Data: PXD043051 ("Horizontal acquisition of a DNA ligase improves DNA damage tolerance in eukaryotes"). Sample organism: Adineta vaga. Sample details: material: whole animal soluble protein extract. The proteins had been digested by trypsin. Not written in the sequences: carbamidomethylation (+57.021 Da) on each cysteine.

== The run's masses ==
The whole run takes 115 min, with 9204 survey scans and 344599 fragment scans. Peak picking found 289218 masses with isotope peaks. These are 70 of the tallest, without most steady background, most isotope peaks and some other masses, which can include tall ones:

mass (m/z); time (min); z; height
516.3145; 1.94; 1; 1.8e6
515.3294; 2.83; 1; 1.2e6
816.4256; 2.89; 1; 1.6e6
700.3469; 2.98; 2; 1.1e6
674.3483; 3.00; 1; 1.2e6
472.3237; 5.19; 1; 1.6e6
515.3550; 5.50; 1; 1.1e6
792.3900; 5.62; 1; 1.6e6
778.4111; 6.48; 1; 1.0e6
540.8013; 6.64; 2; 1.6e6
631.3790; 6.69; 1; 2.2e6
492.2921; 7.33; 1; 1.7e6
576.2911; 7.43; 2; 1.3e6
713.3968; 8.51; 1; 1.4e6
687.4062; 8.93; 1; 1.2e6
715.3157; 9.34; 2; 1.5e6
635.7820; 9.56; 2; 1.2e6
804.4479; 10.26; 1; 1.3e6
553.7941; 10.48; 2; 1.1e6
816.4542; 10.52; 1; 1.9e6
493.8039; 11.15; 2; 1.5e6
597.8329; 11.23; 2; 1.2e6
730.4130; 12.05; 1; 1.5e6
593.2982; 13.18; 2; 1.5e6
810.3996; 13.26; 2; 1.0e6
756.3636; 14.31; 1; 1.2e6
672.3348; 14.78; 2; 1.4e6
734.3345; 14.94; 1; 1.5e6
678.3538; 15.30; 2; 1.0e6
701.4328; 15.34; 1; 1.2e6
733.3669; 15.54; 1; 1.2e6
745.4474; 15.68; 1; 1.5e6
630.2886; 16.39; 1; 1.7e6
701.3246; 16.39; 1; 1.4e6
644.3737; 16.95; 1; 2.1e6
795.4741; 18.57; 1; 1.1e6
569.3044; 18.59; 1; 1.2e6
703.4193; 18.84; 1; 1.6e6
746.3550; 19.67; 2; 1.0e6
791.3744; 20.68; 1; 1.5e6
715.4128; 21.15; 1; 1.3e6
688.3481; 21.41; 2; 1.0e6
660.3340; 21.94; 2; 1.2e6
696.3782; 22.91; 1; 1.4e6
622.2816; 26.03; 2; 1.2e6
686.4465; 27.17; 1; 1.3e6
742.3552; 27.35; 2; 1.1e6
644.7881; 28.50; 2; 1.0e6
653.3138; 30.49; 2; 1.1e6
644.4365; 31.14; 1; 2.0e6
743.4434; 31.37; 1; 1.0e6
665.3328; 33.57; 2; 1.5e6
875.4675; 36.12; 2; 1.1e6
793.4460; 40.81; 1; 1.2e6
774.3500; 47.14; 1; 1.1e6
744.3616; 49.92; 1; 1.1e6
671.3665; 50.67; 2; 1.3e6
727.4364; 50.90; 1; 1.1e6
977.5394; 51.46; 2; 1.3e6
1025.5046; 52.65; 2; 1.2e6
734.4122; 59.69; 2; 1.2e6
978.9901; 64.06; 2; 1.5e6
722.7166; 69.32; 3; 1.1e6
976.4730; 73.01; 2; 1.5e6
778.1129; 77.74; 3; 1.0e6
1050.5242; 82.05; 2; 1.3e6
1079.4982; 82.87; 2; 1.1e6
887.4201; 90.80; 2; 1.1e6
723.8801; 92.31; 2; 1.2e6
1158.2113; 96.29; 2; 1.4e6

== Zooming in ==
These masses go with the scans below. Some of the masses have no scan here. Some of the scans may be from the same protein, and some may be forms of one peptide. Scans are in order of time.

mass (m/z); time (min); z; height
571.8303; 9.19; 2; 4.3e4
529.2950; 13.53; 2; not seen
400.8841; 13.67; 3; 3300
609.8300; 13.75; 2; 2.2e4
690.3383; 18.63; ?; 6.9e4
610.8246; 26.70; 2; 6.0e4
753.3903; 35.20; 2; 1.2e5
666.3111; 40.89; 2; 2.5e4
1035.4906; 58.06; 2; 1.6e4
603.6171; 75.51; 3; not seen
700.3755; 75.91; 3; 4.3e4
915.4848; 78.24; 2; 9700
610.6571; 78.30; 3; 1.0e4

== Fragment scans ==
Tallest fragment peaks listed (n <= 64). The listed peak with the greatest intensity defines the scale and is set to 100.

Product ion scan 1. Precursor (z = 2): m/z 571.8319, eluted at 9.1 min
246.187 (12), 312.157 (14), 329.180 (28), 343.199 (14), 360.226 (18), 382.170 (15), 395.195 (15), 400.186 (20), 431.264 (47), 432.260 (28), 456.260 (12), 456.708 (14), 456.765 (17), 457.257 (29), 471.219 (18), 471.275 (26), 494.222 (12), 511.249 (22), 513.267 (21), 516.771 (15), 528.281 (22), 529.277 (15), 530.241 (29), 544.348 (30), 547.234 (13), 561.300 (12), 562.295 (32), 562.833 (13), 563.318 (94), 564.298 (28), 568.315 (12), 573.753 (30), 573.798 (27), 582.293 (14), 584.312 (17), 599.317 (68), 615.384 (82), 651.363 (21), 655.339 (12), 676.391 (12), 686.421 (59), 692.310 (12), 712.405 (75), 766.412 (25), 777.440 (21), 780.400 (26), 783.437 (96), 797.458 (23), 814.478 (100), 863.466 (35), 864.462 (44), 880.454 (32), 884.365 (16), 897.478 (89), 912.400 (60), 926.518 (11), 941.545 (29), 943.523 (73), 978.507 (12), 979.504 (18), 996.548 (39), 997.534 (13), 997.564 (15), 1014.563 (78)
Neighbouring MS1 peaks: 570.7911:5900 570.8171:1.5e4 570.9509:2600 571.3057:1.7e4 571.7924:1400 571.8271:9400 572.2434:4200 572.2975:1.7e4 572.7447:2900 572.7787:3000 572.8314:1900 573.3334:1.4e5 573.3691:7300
Peptide matches: {"KAEQAALANVK": "99%"}
From: Nascent polypeptide-associated complex subunit alpha-like UBA domain-containing protein (EDS130_LOCUS17598, A0A814KUM6, Adineta ricciae)
Matched peaks: 312.16 (b3-NH3), 329.18 (b3), 343.20 (y3-NH3), 360.23 (y3), 400.19 (int. AEQA), 431.26 (y4), 511.25 (b5-NH3), 528.28 (b5), 544.35 (y5), 562.83 (precursor-H2O++), 563.32 (precursor-NH3++), 582.29 (b6-NH3), 599.32 (b6), 615.38 (y6), 686.42 (y7), 712.41 (b7), 766.41 (b8-NH3), 783.44 (b8), 797.46 (y8-NH3), 814.48 (y8), 880.45 (b9-NH3), 897.48 (b9), 943.52 (y9), 996.55 (b10), 997.53 (y10-NH3), 1014.56 (y10)

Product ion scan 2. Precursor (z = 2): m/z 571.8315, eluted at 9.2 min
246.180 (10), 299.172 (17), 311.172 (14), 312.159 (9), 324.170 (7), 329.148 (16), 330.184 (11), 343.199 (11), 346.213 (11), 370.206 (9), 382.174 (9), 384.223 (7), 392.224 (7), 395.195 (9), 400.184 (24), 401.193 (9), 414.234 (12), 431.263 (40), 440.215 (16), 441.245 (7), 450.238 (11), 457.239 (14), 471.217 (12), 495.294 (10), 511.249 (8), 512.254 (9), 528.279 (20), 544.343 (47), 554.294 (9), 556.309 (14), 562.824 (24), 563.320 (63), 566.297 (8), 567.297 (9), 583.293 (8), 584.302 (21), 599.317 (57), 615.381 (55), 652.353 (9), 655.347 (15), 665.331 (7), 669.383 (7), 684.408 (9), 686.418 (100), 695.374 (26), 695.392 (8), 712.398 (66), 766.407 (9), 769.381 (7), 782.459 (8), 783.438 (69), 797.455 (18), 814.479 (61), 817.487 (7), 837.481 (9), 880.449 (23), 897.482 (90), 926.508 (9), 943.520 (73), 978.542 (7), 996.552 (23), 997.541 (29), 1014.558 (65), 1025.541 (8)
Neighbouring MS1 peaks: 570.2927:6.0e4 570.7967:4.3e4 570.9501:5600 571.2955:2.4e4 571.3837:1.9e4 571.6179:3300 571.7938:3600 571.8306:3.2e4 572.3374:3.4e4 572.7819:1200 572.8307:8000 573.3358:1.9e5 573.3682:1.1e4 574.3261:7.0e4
The same precursor as scan 1 and at about the same time. Recurring here: scan 1's b10, y4, y5, y6, y7, y8, y9 and y10.
Peptide matches: {"KAEQAALANVK": "99%"}
From: Nascent polypeptide-associated complex subunit alpha-like UBA domain-containing protein (EDS130_LOCUS17598, A0A814KUM6, Adineta ricciae)
Matched peaks: 246.18 (y2), 299.17 (int. LAN), 311.17 (b3-H2O), 312.16 (b3-NH3), 329.15 (int. AEQ), 343.20 (y3-NH3), 370.21 (int. ALAN), 384.22 (int. QAAL), 392.22 (b8++), 400.18 (int. AEQA), 414.23 (y4-NH3), 431.26 (y4), 440.22 (b4-NH3), 457.24 (b4), 511.25 (b5-NH3), 528.28 (b5), 544.34 (y5), 562.82 (precursor-H2O++), 563.32 (precursor-NH3++), 599.32 (b6), 615.38 (y6), 669.38 (y7-NH3), 684.41 (a7), 686.42 (y7), 695.37 (b7-NH3), 712.40 (b7), 766.41 (b8-NH3), 783.44 (b8), 797.46 (y8-NH3), 814.48 (y8), 880.45 (b9-NH3), 897.48 (b9), 926.51 (y9-NH3), 943.52 (y9), 978.54 (b10-H2O), 996.55 (b10), 997.54 (y10-NH3), 1014.56 (y10)

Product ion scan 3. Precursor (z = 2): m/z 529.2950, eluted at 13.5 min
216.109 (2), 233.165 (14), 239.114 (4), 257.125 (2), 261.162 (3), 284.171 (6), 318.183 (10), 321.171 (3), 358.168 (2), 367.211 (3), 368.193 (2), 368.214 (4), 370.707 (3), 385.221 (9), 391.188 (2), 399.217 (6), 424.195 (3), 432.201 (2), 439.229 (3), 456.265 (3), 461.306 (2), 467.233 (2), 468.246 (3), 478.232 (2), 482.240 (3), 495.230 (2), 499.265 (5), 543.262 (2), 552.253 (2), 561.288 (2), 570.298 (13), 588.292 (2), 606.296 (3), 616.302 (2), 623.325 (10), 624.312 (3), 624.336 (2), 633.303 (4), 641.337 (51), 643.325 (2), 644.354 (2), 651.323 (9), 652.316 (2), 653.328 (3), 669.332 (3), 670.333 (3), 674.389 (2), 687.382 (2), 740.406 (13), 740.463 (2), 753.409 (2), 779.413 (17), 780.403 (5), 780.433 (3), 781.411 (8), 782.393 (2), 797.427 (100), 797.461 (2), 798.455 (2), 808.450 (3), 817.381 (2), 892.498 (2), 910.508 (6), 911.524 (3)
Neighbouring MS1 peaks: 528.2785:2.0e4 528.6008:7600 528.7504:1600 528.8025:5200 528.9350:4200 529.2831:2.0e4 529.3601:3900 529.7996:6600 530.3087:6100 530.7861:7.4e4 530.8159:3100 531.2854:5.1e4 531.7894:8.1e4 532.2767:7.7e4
Peptide matches: {"FIGVAANTHK": "99%"}
From: Translocon-associated protein subunit delta (EDS130_LOCUS19850, A0A814YB96, Adineta ricciae)
Matched peaks: 233.17 (a2), 239.11 (int. TH), 257.13 (int. AAN), 261.16 (b2), 284.17 (y2), 318.18 (b3), 321.17 (y6++), 367.21 (y3-H2O), 368.19 (y3-NH3), 370.71 (y7++), 385.22 (y3), 399.22 (y8++), 424.20 (int. ANTH), 482.24 (y4-NH3), 499.27 (y4), 570.30 (y5), 623.33 (y6-H2O), 624.31 (y6-NH3), 641.34 (y6), 740.41 (y7), 779.41 (y8-H2O), 780.40 (y8-NH3), 797.43 (y8), 892.50 (y9-H2O), 910.51 (y9)

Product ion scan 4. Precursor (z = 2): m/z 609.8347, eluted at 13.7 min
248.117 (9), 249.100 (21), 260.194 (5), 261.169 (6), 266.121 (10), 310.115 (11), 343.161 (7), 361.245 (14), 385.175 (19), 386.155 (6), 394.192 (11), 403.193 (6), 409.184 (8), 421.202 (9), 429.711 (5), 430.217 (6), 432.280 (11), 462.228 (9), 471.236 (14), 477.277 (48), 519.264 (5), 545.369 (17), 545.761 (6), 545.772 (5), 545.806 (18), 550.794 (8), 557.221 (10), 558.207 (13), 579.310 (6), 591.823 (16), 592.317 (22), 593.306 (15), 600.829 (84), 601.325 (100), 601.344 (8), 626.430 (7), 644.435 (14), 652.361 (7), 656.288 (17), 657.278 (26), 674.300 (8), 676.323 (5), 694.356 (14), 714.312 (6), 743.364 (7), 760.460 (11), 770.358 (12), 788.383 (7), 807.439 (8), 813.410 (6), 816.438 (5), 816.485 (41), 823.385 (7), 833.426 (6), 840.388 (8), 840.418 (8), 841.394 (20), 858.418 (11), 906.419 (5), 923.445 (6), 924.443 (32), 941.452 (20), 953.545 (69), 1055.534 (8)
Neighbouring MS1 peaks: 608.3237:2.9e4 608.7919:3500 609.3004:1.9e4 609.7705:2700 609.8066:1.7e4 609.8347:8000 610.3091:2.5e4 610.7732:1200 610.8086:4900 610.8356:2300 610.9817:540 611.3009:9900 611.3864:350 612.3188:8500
Peptide matches: {"QHHGDVLATLK": "95%"}
From: Nascent polypeptide-associated complex subunit alpha-like UBA domain-containing protein (EDS130_LOCUS17598, A0A814KUM6, Adineta ricciae)
Matched peaks: 248.12 (b2-H2O), 249.10 (b2-NH3), 260.19 (y2), 266.12 (b2), 310.12 (int. HGD), 361.25 (y3), 385.18 (b3-H2O), 386.16 (b3-NH3), 394.19 (b7++), 409.18 (int. HGDV), 421.20 (b8-NH3++), 429.71 (b8++), 432.28 (y4), 471.24 (b9-H2O++), 477.28 (y9++), 545.37 (y5), 545.81 (y10++), 557.22 (b5-H2O), 558.21 (b5-NH3), 600.83 (precursor-H2O++), 601.33 (precursor-NH3++), 626.43 (y6-H2O), 644.44 (y6), 656.29 (b6-H2O), 657.28 (b6-NH3), 674.30 (b6), 770.36 (b7-NH3), 816.49 (y8), 840.42 (b8-H2O), 841.39 (b8-NH3), 858.42 (b8), 941.45 (b9-H2O), 953.55 (y9), 1055.53 (b10-NH3)

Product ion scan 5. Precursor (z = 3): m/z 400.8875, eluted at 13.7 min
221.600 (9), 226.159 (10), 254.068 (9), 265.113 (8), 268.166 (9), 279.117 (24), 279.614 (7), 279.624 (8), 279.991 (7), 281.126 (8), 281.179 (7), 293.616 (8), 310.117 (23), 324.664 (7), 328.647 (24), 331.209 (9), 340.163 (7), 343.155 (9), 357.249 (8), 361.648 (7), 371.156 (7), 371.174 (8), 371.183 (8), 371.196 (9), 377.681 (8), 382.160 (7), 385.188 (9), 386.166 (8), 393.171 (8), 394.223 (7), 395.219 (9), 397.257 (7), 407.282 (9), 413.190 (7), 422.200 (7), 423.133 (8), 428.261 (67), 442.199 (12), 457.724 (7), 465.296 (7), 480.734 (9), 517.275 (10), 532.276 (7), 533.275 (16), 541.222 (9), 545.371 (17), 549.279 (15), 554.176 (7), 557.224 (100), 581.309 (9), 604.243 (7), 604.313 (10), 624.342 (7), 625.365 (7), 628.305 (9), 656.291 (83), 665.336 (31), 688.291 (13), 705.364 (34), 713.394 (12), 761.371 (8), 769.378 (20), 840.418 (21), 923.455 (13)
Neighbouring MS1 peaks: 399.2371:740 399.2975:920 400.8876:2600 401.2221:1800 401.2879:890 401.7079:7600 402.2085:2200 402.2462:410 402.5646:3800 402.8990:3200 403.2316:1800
Peptide matches: not identified

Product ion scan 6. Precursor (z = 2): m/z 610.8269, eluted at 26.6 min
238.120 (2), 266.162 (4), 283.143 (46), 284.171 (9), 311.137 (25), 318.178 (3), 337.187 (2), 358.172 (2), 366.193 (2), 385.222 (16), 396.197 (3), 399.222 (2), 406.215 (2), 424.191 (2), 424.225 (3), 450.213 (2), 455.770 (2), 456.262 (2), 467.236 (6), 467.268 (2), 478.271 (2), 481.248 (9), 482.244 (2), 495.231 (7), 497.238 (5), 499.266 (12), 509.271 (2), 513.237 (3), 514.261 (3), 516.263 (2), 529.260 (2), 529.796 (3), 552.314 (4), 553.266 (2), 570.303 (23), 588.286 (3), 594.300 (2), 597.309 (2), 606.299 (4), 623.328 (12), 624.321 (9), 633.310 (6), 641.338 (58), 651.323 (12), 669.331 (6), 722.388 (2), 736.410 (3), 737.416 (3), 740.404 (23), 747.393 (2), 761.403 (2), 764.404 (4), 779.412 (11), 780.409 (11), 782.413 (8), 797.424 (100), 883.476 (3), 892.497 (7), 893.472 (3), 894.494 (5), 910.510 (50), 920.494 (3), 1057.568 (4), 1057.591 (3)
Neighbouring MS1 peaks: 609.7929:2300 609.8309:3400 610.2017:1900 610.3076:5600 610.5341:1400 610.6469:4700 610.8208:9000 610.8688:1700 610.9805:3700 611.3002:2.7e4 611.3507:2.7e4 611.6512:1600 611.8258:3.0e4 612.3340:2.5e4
Against scan 3, the neutral mass is about 163.06 Da heavier. The peaks in common include that scan's y3, y4, y5, y6, y7, y8, y8++ and y9. Moved by the same mass: scan 3's b2 to 424.23 (b3 here), b3 to 481.25 (b4 here).
Peptide matches: {"YFIGVAANTHK": "99%"}
From: Translocon-associated protein subunit delta (EDS130_LOCUS19850, A0A814YB96, Adineta ricciae)
Matched peaks: 266.16 (y2-H2O), 283.14 (a2), 284.17 (y2), 311.14 (b2), 358.17 (int. AANT), 385.22 (y3), 399.22 (y8++), 406.22 (b3-H2O), 424.23 (b3), 481.25 (b4), 482.24 (y4-NH3), 499.27 (y4), 529.26 (b10-NH3++), 553.27 (y5-NH3), 570.30 (y5), 623.33 (y6-H2O), 624.32 (y6-NH3), 641.34 (y6), 722.39 (b7), 740.40 (y7), 779.41 (y8-H2O), 780.41 (y8-NH3), 797.42 (y8), 892.50 (y9-H2O), 893.47 (y9-NH3), 910.51 (y9), 1057.57 (y10)

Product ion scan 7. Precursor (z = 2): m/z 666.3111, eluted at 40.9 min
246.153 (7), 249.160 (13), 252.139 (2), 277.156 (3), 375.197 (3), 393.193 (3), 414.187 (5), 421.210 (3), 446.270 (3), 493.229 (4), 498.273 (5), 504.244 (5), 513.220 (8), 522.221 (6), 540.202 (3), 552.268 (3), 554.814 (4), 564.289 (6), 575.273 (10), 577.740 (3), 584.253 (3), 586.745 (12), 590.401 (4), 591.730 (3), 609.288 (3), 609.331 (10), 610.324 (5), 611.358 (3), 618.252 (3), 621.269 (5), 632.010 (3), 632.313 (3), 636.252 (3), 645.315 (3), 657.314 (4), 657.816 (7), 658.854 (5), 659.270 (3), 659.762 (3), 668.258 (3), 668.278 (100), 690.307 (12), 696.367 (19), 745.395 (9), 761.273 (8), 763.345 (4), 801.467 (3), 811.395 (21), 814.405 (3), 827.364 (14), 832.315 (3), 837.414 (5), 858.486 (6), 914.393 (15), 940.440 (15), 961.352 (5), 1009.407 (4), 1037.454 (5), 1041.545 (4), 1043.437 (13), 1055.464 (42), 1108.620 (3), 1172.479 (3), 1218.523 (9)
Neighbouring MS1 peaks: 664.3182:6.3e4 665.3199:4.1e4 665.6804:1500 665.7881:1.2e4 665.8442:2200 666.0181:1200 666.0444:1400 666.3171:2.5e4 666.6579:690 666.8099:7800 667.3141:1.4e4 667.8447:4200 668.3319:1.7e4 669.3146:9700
Peptide matches: unassigned

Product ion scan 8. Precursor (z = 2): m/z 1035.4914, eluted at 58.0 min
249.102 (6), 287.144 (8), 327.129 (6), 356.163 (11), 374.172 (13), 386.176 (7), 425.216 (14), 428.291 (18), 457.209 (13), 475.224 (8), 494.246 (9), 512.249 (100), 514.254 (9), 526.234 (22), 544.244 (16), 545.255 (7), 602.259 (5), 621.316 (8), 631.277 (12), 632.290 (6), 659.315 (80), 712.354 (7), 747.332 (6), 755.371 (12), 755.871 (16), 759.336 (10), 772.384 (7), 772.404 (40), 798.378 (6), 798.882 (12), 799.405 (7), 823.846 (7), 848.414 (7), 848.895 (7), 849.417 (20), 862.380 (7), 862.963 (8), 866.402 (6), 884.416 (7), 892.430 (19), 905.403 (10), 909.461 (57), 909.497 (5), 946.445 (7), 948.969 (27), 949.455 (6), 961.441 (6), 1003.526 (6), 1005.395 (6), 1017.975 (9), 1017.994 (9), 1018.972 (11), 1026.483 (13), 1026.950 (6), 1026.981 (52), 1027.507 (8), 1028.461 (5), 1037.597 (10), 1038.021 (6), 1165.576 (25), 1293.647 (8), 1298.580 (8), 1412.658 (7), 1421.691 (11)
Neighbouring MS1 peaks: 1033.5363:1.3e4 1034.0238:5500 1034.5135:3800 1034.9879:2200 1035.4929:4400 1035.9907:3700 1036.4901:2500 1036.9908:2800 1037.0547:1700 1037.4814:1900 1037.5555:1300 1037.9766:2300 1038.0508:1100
Peptide matches: {"[Acetyl]-MLSTSSQQQQHLFSSYR": "99%"}
From: Uncharacterized protein (QVE165_LOCUS2909, A0A813R045, Adineta steineri)
Matched peaks: 287.14 (b2), 356.16 (b3-H2O), 374.17 (b3), 425.22 (y3), 457.21 (b4-H2O), 475.22 (b4), 512.25 (y4), 544.24 (b5-H2O), 631.28 (b6-H2O), 659.32 (y5), 755.37 (y6-NH3), 759.34 (b7-H2O), 772.40 (y6), 798.38 (y13++), 848.90 (y14++), 892.43 (y15++), 905.40 (b8), 909.46 (y7), 948.97 (y16++), 1026.48 (precursor-H2O++), 1026.98 (precursor-NH3++), 1165.58 (y9), 1293.65 (y10), 1298.58 (b11), 1421.69 (y11)

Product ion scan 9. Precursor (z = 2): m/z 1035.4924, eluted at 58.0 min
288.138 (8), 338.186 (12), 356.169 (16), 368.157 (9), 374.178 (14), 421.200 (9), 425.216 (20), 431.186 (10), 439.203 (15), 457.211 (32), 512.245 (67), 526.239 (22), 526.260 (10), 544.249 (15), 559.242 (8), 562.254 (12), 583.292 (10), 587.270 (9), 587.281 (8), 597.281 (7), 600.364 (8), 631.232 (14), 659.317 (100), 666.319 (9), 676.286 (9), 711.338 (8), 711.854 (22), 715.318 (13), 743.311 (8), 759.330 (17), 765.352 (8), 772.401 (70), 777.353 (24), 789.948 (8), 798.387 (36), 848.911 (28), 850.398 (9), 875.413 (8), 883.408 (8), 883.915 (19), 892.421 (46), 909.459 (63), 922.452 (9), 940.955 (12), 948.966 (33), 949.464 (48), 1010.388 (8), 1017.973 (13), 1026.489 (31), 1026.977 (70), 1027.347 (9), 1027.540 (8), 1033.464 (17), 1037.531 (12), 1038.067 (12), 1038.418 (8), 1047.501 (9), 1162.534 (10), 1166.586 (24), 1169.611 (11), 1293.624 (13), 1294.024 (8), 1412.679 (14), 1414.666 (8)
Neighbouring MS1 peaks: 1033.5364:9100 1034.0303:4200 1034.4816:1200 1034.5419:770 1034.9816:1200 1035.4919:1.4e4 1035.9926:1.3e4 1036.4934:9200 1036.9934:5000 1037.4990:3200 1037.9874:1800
Same precursor as scan 8 and at about the same time. The peaks in common include that scan's y5, y6, y7, y10, y13++, y14++, y15++ and y16++.
Peptide matches: {"[Acetyl]-MLSTSSQQQQHLFSSYR": "99%"}
From: Uncharacterized protein (QVE165_LOCUS2909, A0A813R045, Adineta steineri)
Matched peaks: 338.19 (y2), 356.17 (b3-H2O), 374.18 (b3), 425.22 (y3), 457.21 (b4-H2O), 512.25 (y4), 544.25 (b5-H2O), 562.25 (b5), 583.29 (y9++), 659.32 (y5), 711.34 (y11++), 759.33 (b7-H2O), 772.40 (y6), 777.35 (b7), 798.39 (y13++), 848.91 (y14++), 883.41 (y15-H2O++), 883.92 (y15-NH3++), 892.42 (y15++), 909.46 (y7), 948.97 (y16++), 949.46 (y16++ M+1), 1026.49 (precursor-H2O++), 1026.98 (precursor-NH3++), 1033.46 (b9), 1037.53 (y8), 1293.62 (y10)

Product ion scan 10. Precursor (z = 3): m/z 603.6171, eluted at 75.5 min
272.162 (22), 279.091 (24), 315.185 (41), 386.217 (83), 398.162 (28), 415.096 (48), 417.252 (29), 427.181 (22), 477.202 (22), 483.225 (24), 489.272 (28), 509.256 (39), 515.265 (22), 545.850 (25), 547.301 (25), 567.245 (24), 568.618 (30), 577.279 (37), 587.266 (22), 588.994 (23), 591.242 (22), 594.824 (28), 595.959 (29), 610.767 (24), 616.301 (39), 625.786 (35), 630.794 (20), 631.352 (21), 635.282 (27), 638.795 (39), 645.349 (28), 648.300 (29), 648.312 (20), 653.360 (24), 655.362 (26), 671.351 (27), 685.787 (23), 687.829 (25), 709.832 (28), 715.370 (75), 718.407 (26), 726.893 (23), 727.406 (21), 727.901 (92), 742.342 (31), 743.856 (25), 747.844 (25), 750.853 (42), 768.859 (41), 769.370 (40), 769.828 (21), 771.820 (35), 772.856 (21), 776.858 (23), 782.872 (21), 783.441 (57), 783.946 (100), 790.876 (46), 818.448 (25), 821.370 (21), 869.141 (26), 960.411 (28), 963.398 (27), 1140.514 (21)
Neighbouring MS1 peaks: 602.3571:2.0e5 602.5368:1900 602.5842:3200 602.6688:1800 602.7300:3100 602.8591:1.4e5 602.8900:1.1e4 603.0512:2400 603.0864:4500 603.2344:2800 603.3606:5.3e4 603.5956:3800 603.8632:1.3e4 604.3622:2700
Peptide matches: none found

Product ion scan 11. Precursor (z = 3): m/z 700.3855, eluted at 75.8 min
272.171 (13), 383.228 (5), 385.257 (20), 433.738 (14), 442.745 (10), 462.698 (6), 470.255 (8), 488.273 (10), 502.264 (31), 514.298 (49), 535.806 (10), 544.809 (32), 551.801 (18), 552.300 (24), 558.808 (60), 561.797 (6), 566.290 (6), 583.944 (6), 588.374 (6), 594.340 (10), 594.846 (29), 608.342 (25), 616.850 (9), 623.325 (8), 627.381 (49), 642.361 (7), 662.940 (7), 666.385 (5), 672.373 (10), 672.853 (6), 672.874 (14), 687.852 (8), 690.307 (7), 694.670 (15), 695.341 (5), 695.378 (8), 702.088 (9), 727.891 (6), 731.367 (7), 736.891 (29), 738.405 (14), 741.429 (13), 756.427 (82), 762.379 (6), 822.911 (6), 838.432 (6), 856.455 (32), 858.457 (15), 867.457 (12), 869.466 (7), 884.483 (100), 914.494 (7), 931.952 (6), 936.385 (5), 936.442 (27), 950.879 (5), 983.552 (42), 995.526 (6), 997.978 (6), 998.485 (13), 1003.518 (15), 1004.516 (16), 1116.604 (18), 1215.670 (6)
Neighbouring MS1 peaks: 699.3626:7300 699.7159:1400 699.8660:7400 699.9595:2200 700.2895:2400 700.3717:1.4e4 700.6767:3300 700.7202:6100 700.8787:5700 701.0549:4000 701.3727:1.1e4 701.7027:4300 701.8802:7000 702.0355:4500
Peptide matches: {"IRKEDVDFIVQELELPR": "99%"}
From: Nascent polypeptide-associated complex subunit alpha-like UBA domain-containing protein (EDS130_LOCUS17598, A0A814KUM6, Adineta ricciae)
Matched peaks: 272.17 (y2), 385.26 (y3), 433.74 (y7-H2O++), 442.75 (y7++), 502.26 (b8++), 514.30 (y4), 558.81 (b9++), 608.34 (b10++), 627.38 (y5), 642.36 (b5), 672.37 (b11++), 672.87 (b11++ M+1), 727.89 (b12-H2O++), 736.89 (b12++), 738.41 (y6-H2O), 741.43 (b6), 756.43 (y6), 838.43 (b7-H2O), 856.46 (b7), 867.46 (y7-NH3), 884.48 (y7), 914.49 (b15++), 983.55 (y8), 1003.52 (b8), 1004.52 (b8 M+1), 1116.60 (b9), 1215.67 (b10)

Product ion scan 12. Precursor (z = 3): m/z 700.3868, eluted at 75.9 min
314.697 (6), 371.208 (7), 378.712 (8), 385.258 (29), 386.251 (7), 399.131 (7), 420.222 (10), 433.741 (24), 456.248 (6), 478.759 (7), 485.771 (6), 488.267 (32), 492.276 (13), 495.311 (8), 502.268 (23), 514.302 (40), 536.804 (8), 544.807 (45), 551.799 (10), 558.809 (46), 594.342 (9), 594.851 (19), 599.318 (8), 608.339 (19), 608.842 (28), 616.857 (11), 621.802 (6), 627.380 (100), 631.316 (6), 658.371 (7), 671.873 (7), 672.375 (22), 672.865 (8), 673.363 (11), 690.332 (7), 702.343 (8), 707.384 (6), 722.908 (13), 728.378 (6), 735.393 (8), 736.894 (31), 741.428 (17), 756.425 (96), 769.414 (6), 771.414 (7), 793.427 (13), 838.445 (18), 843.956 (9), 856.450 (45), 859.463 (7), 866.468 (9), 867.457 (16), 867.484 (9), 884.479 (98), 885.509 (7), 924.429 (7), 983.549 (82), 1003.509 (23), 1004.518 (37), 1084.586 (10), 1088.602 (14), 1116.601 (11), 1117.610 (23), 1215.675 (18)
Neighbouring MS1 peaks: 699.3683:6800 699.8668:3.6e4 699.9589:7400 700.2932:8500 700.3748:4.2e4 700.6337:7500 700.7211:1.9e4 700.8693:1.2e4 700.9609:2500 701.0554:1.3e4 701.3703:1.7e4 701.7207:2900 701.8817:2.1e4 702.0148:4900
The same precursor as scan 11 and at about the same time. Shared peaks include scan 11's b11++, b12++, y3, y4, y5, y6, y7 and y8.
Peptide matches: {"IRKEDVDFIVQELELPR": "99%"}
From: Nascent polypeptide-associated complex subunit alpha-like UBA domain-containing protein (EDS130_LOCUS17598, A0A814KUM6, Adineta ricciae)
Matched peaks: 378.71 (y6++), 385.26 (y3), 420.22 (b7-NH3++), 433.74 (y7-H2O++), 492.28 (y8++), 502.27 (b8++), 514.30 (y4), 558.81 (b9++), 608.34 (b10++), 608.84 (b10++ M+1), 627.38 (y5), 672.38 (b11++), 728.38 (b12-NH3++), 736.89 (b12++), 741.43 (b6), 756.43 (y6), 793.43 (b13++), 838.45 (b7-H2O), 856.45 (b7), 866.47 (y7-H2O), 867.46 (y7-NH3), 884.48 (y7), 983.55 (y8), 1003.51 (b8), 1088.60 (a9), 1116.60 (b9), 1215.68 (b10)

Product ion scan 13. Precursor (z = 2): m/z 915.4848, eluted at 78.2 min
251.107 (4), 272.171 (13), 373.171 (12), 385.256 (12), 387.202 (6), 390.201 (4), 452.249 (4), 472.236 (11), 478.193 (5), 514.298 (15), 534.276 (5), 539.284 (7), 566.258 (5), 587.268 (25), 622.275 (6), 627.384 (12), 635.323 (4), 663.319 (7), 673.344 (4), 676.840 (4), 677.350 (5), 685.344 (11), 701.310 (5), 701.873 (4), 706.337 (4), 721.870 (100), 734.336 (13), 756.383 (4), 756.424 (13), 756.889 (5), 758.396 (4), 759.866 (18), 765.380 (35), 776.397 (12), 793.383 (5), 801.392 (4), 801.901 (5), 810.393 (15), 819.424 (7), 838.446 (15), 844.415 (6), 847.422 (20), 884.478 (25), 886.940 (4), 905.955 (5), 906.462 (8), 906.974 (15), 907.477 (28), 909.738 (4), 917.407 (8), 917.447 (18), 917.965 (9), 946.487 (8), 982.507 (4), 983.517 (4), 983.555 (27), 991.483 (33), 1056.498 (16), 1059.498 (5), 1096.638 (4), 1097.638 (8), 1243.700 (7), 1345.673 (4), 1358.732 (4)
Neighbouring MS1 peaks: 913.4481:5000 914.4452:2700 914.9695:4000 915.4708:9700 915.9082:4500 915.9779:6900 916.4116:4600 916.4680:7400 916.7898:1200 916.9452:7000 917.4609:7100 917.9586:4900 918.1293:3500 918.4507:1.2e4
Against scan 11, the neutral mass is about 269.18 Da lighter. Shared peaks include that scan's y2, y3, y4, y5, y6, y7 and y8. Shifted by that mass: scan 11's b7 to 587.27 (b5 here), b8 to 734.34 (b6 here), b9 to 847.42 (b7 here), b10 to 946.49 (b8 here).
Peptide matches: {"KEDVDFIVQELELPR": "99%"}
From: Nascent polypeptide-associated complex subunit alpha-like UBA domain-containing protein (EDS130_LOCUS17598, A0A814KUM6, Adineta ricciae)
Matched peaks: 272.17 (y2), 373.17 (b3), 385.26 (y3), 472.24 (b4), 514.30 (y4), 587.27 (b5), 627.38 (y5), 706.34 (a6), 734.34 (b6), 756.42 (y6), 819.42 (b14-H2O++), 847.42 (b7), 884.48 (y7), 906.97 (precursor-NH3++), 907.48 (precursor-NH3++ M+1), 946.49 (b8), 983.56 (y8), 1096.64 (y9), 1243.70 (y10), 1358.73 (y11)

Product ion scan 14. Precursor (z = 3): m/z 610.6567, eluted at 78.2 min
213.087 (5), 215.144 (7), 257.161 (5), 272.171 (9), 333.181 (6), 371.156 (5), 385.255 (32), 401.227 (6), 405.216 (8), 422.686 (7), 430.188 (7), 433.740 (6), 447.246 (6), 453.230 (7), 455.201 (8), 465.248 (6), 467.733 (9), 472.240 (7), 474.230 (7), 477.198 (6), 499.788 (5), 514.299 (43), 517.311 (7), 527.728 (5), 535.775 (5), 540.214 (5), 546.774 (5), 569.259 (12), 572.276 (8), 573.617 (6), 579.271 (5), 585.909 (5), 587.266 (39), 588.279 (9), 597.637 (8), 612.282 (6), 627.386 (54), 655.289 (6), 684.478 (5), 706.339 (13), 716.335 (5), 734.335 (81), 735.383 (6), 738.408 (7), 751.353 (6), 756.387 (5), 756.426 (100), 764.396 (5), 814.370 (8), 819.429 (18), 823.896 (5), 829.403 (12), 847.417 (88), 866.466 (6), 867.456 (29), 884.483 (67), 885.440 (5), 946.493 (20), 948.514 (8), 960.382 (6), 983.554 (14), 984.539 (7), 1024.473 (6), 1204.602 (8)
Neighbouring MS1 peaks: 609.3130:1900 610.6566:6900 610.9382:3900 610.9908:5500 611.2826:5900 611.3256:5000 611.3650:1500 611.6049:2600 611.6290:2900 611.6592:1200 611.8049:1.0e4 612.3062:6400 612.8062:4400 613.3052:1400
The same neutral mass as scan 13, in a different charge state and at about the same time. Shared peaks include scan 13's b8, y2, y3, y4, y5, y6, y7 and y8.
Peptide matches: {"KEDVDFIVQELELPR": "99%"}
From: Nascent polypeptide-associated complex subunit alpha-like UBA domain-containing protein (EDS130_LOCUS17598, A0A814KUM6, Adineta ricciae)
Matched peaks: 272.17 (y2), 385.26 (y3), 433.74 (y7-H2O++), 472.24 (b4), 477.20 (int. DVDF), 514.30 (y4), 569.26 (b5-H2O), 587.27 (b5), 627.39 (y5), 706.34 (a6), 734.34 (b6), 738.41 (y6-H2O), 756.43 (y6), 819.43 (b14-H2O++), 829.40 (b7-H2O), 847.42 (b7), 866.47 (y7-H2O), 867.46 (y7-NH3), 884.48 (y7), 946.49 (b8), 983.55 (y8)

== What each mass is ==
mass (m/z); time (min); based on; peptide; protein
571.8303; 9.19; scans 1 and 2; KAEQAALANVK; Nascent polypeptide-associated complex subunit alpha-like UBA domain-containing protein (A0A814KUM6)
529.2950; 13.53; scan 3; FIGVAANTHK; Translocon-associated protein subunit delta (A0A814YB96)
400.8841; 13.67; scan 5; no label; -
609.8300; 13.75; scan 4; QHHGDVLATLK; Nascent polypeptide-associated complex subunit alpha-like UBA domain-containing protein (A0A814KUM6)
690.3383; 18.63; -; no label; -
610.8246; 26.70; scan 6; YFIGVAANTHK; Translocon-associated protein subunit delta (A0A814YB96)
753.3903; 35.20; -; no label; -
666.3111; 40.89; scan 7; no label; -
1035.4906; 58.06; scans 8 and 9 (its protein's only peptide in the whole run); [Acetyl]-MLSTSSQQQQHLFSSYR; Uncharacterized protein (A0A813R045) (rests on one peptide)
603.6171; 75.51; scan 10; no label; -
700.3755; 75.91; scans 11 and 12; IRKEDVDFIVQELELPR; Nascent polypeptide-associated complex subunit alpha-like UBA domain-containing protein (A0A814KUM6)
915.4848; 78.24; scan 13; KEDVDFIVQELELPR; Nascent polypeptide-associated complex subunit alpha-like UBA domain-containing protein (A0A814KUM6)
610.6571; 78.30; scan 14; KEDVDFIVQELELPR; Nascent polypeptide-associated complex subunit alpha-like UBA domain-containing protein (A0A814KUM6)

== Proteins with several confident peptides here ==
- Scans 1, 2, 4, 11, 12, 13 and 14: 4 peptides of Nascent polypeptide-associated complex subunit alpha-like UBA domain-containing protein (EDS130_LOCUS17598, A0A814KUM6, Adineta ricciae). These scans cover residues 75-102 and 111-121 of its 126 residues.
- Scans 3 and 6: 2 peptides of Translocon-associated protein subunit delta (EDS130_LOCUS19850, A0A814YB96, Adineta ricciae). These scans cover residues 135-145 of its 222 residues.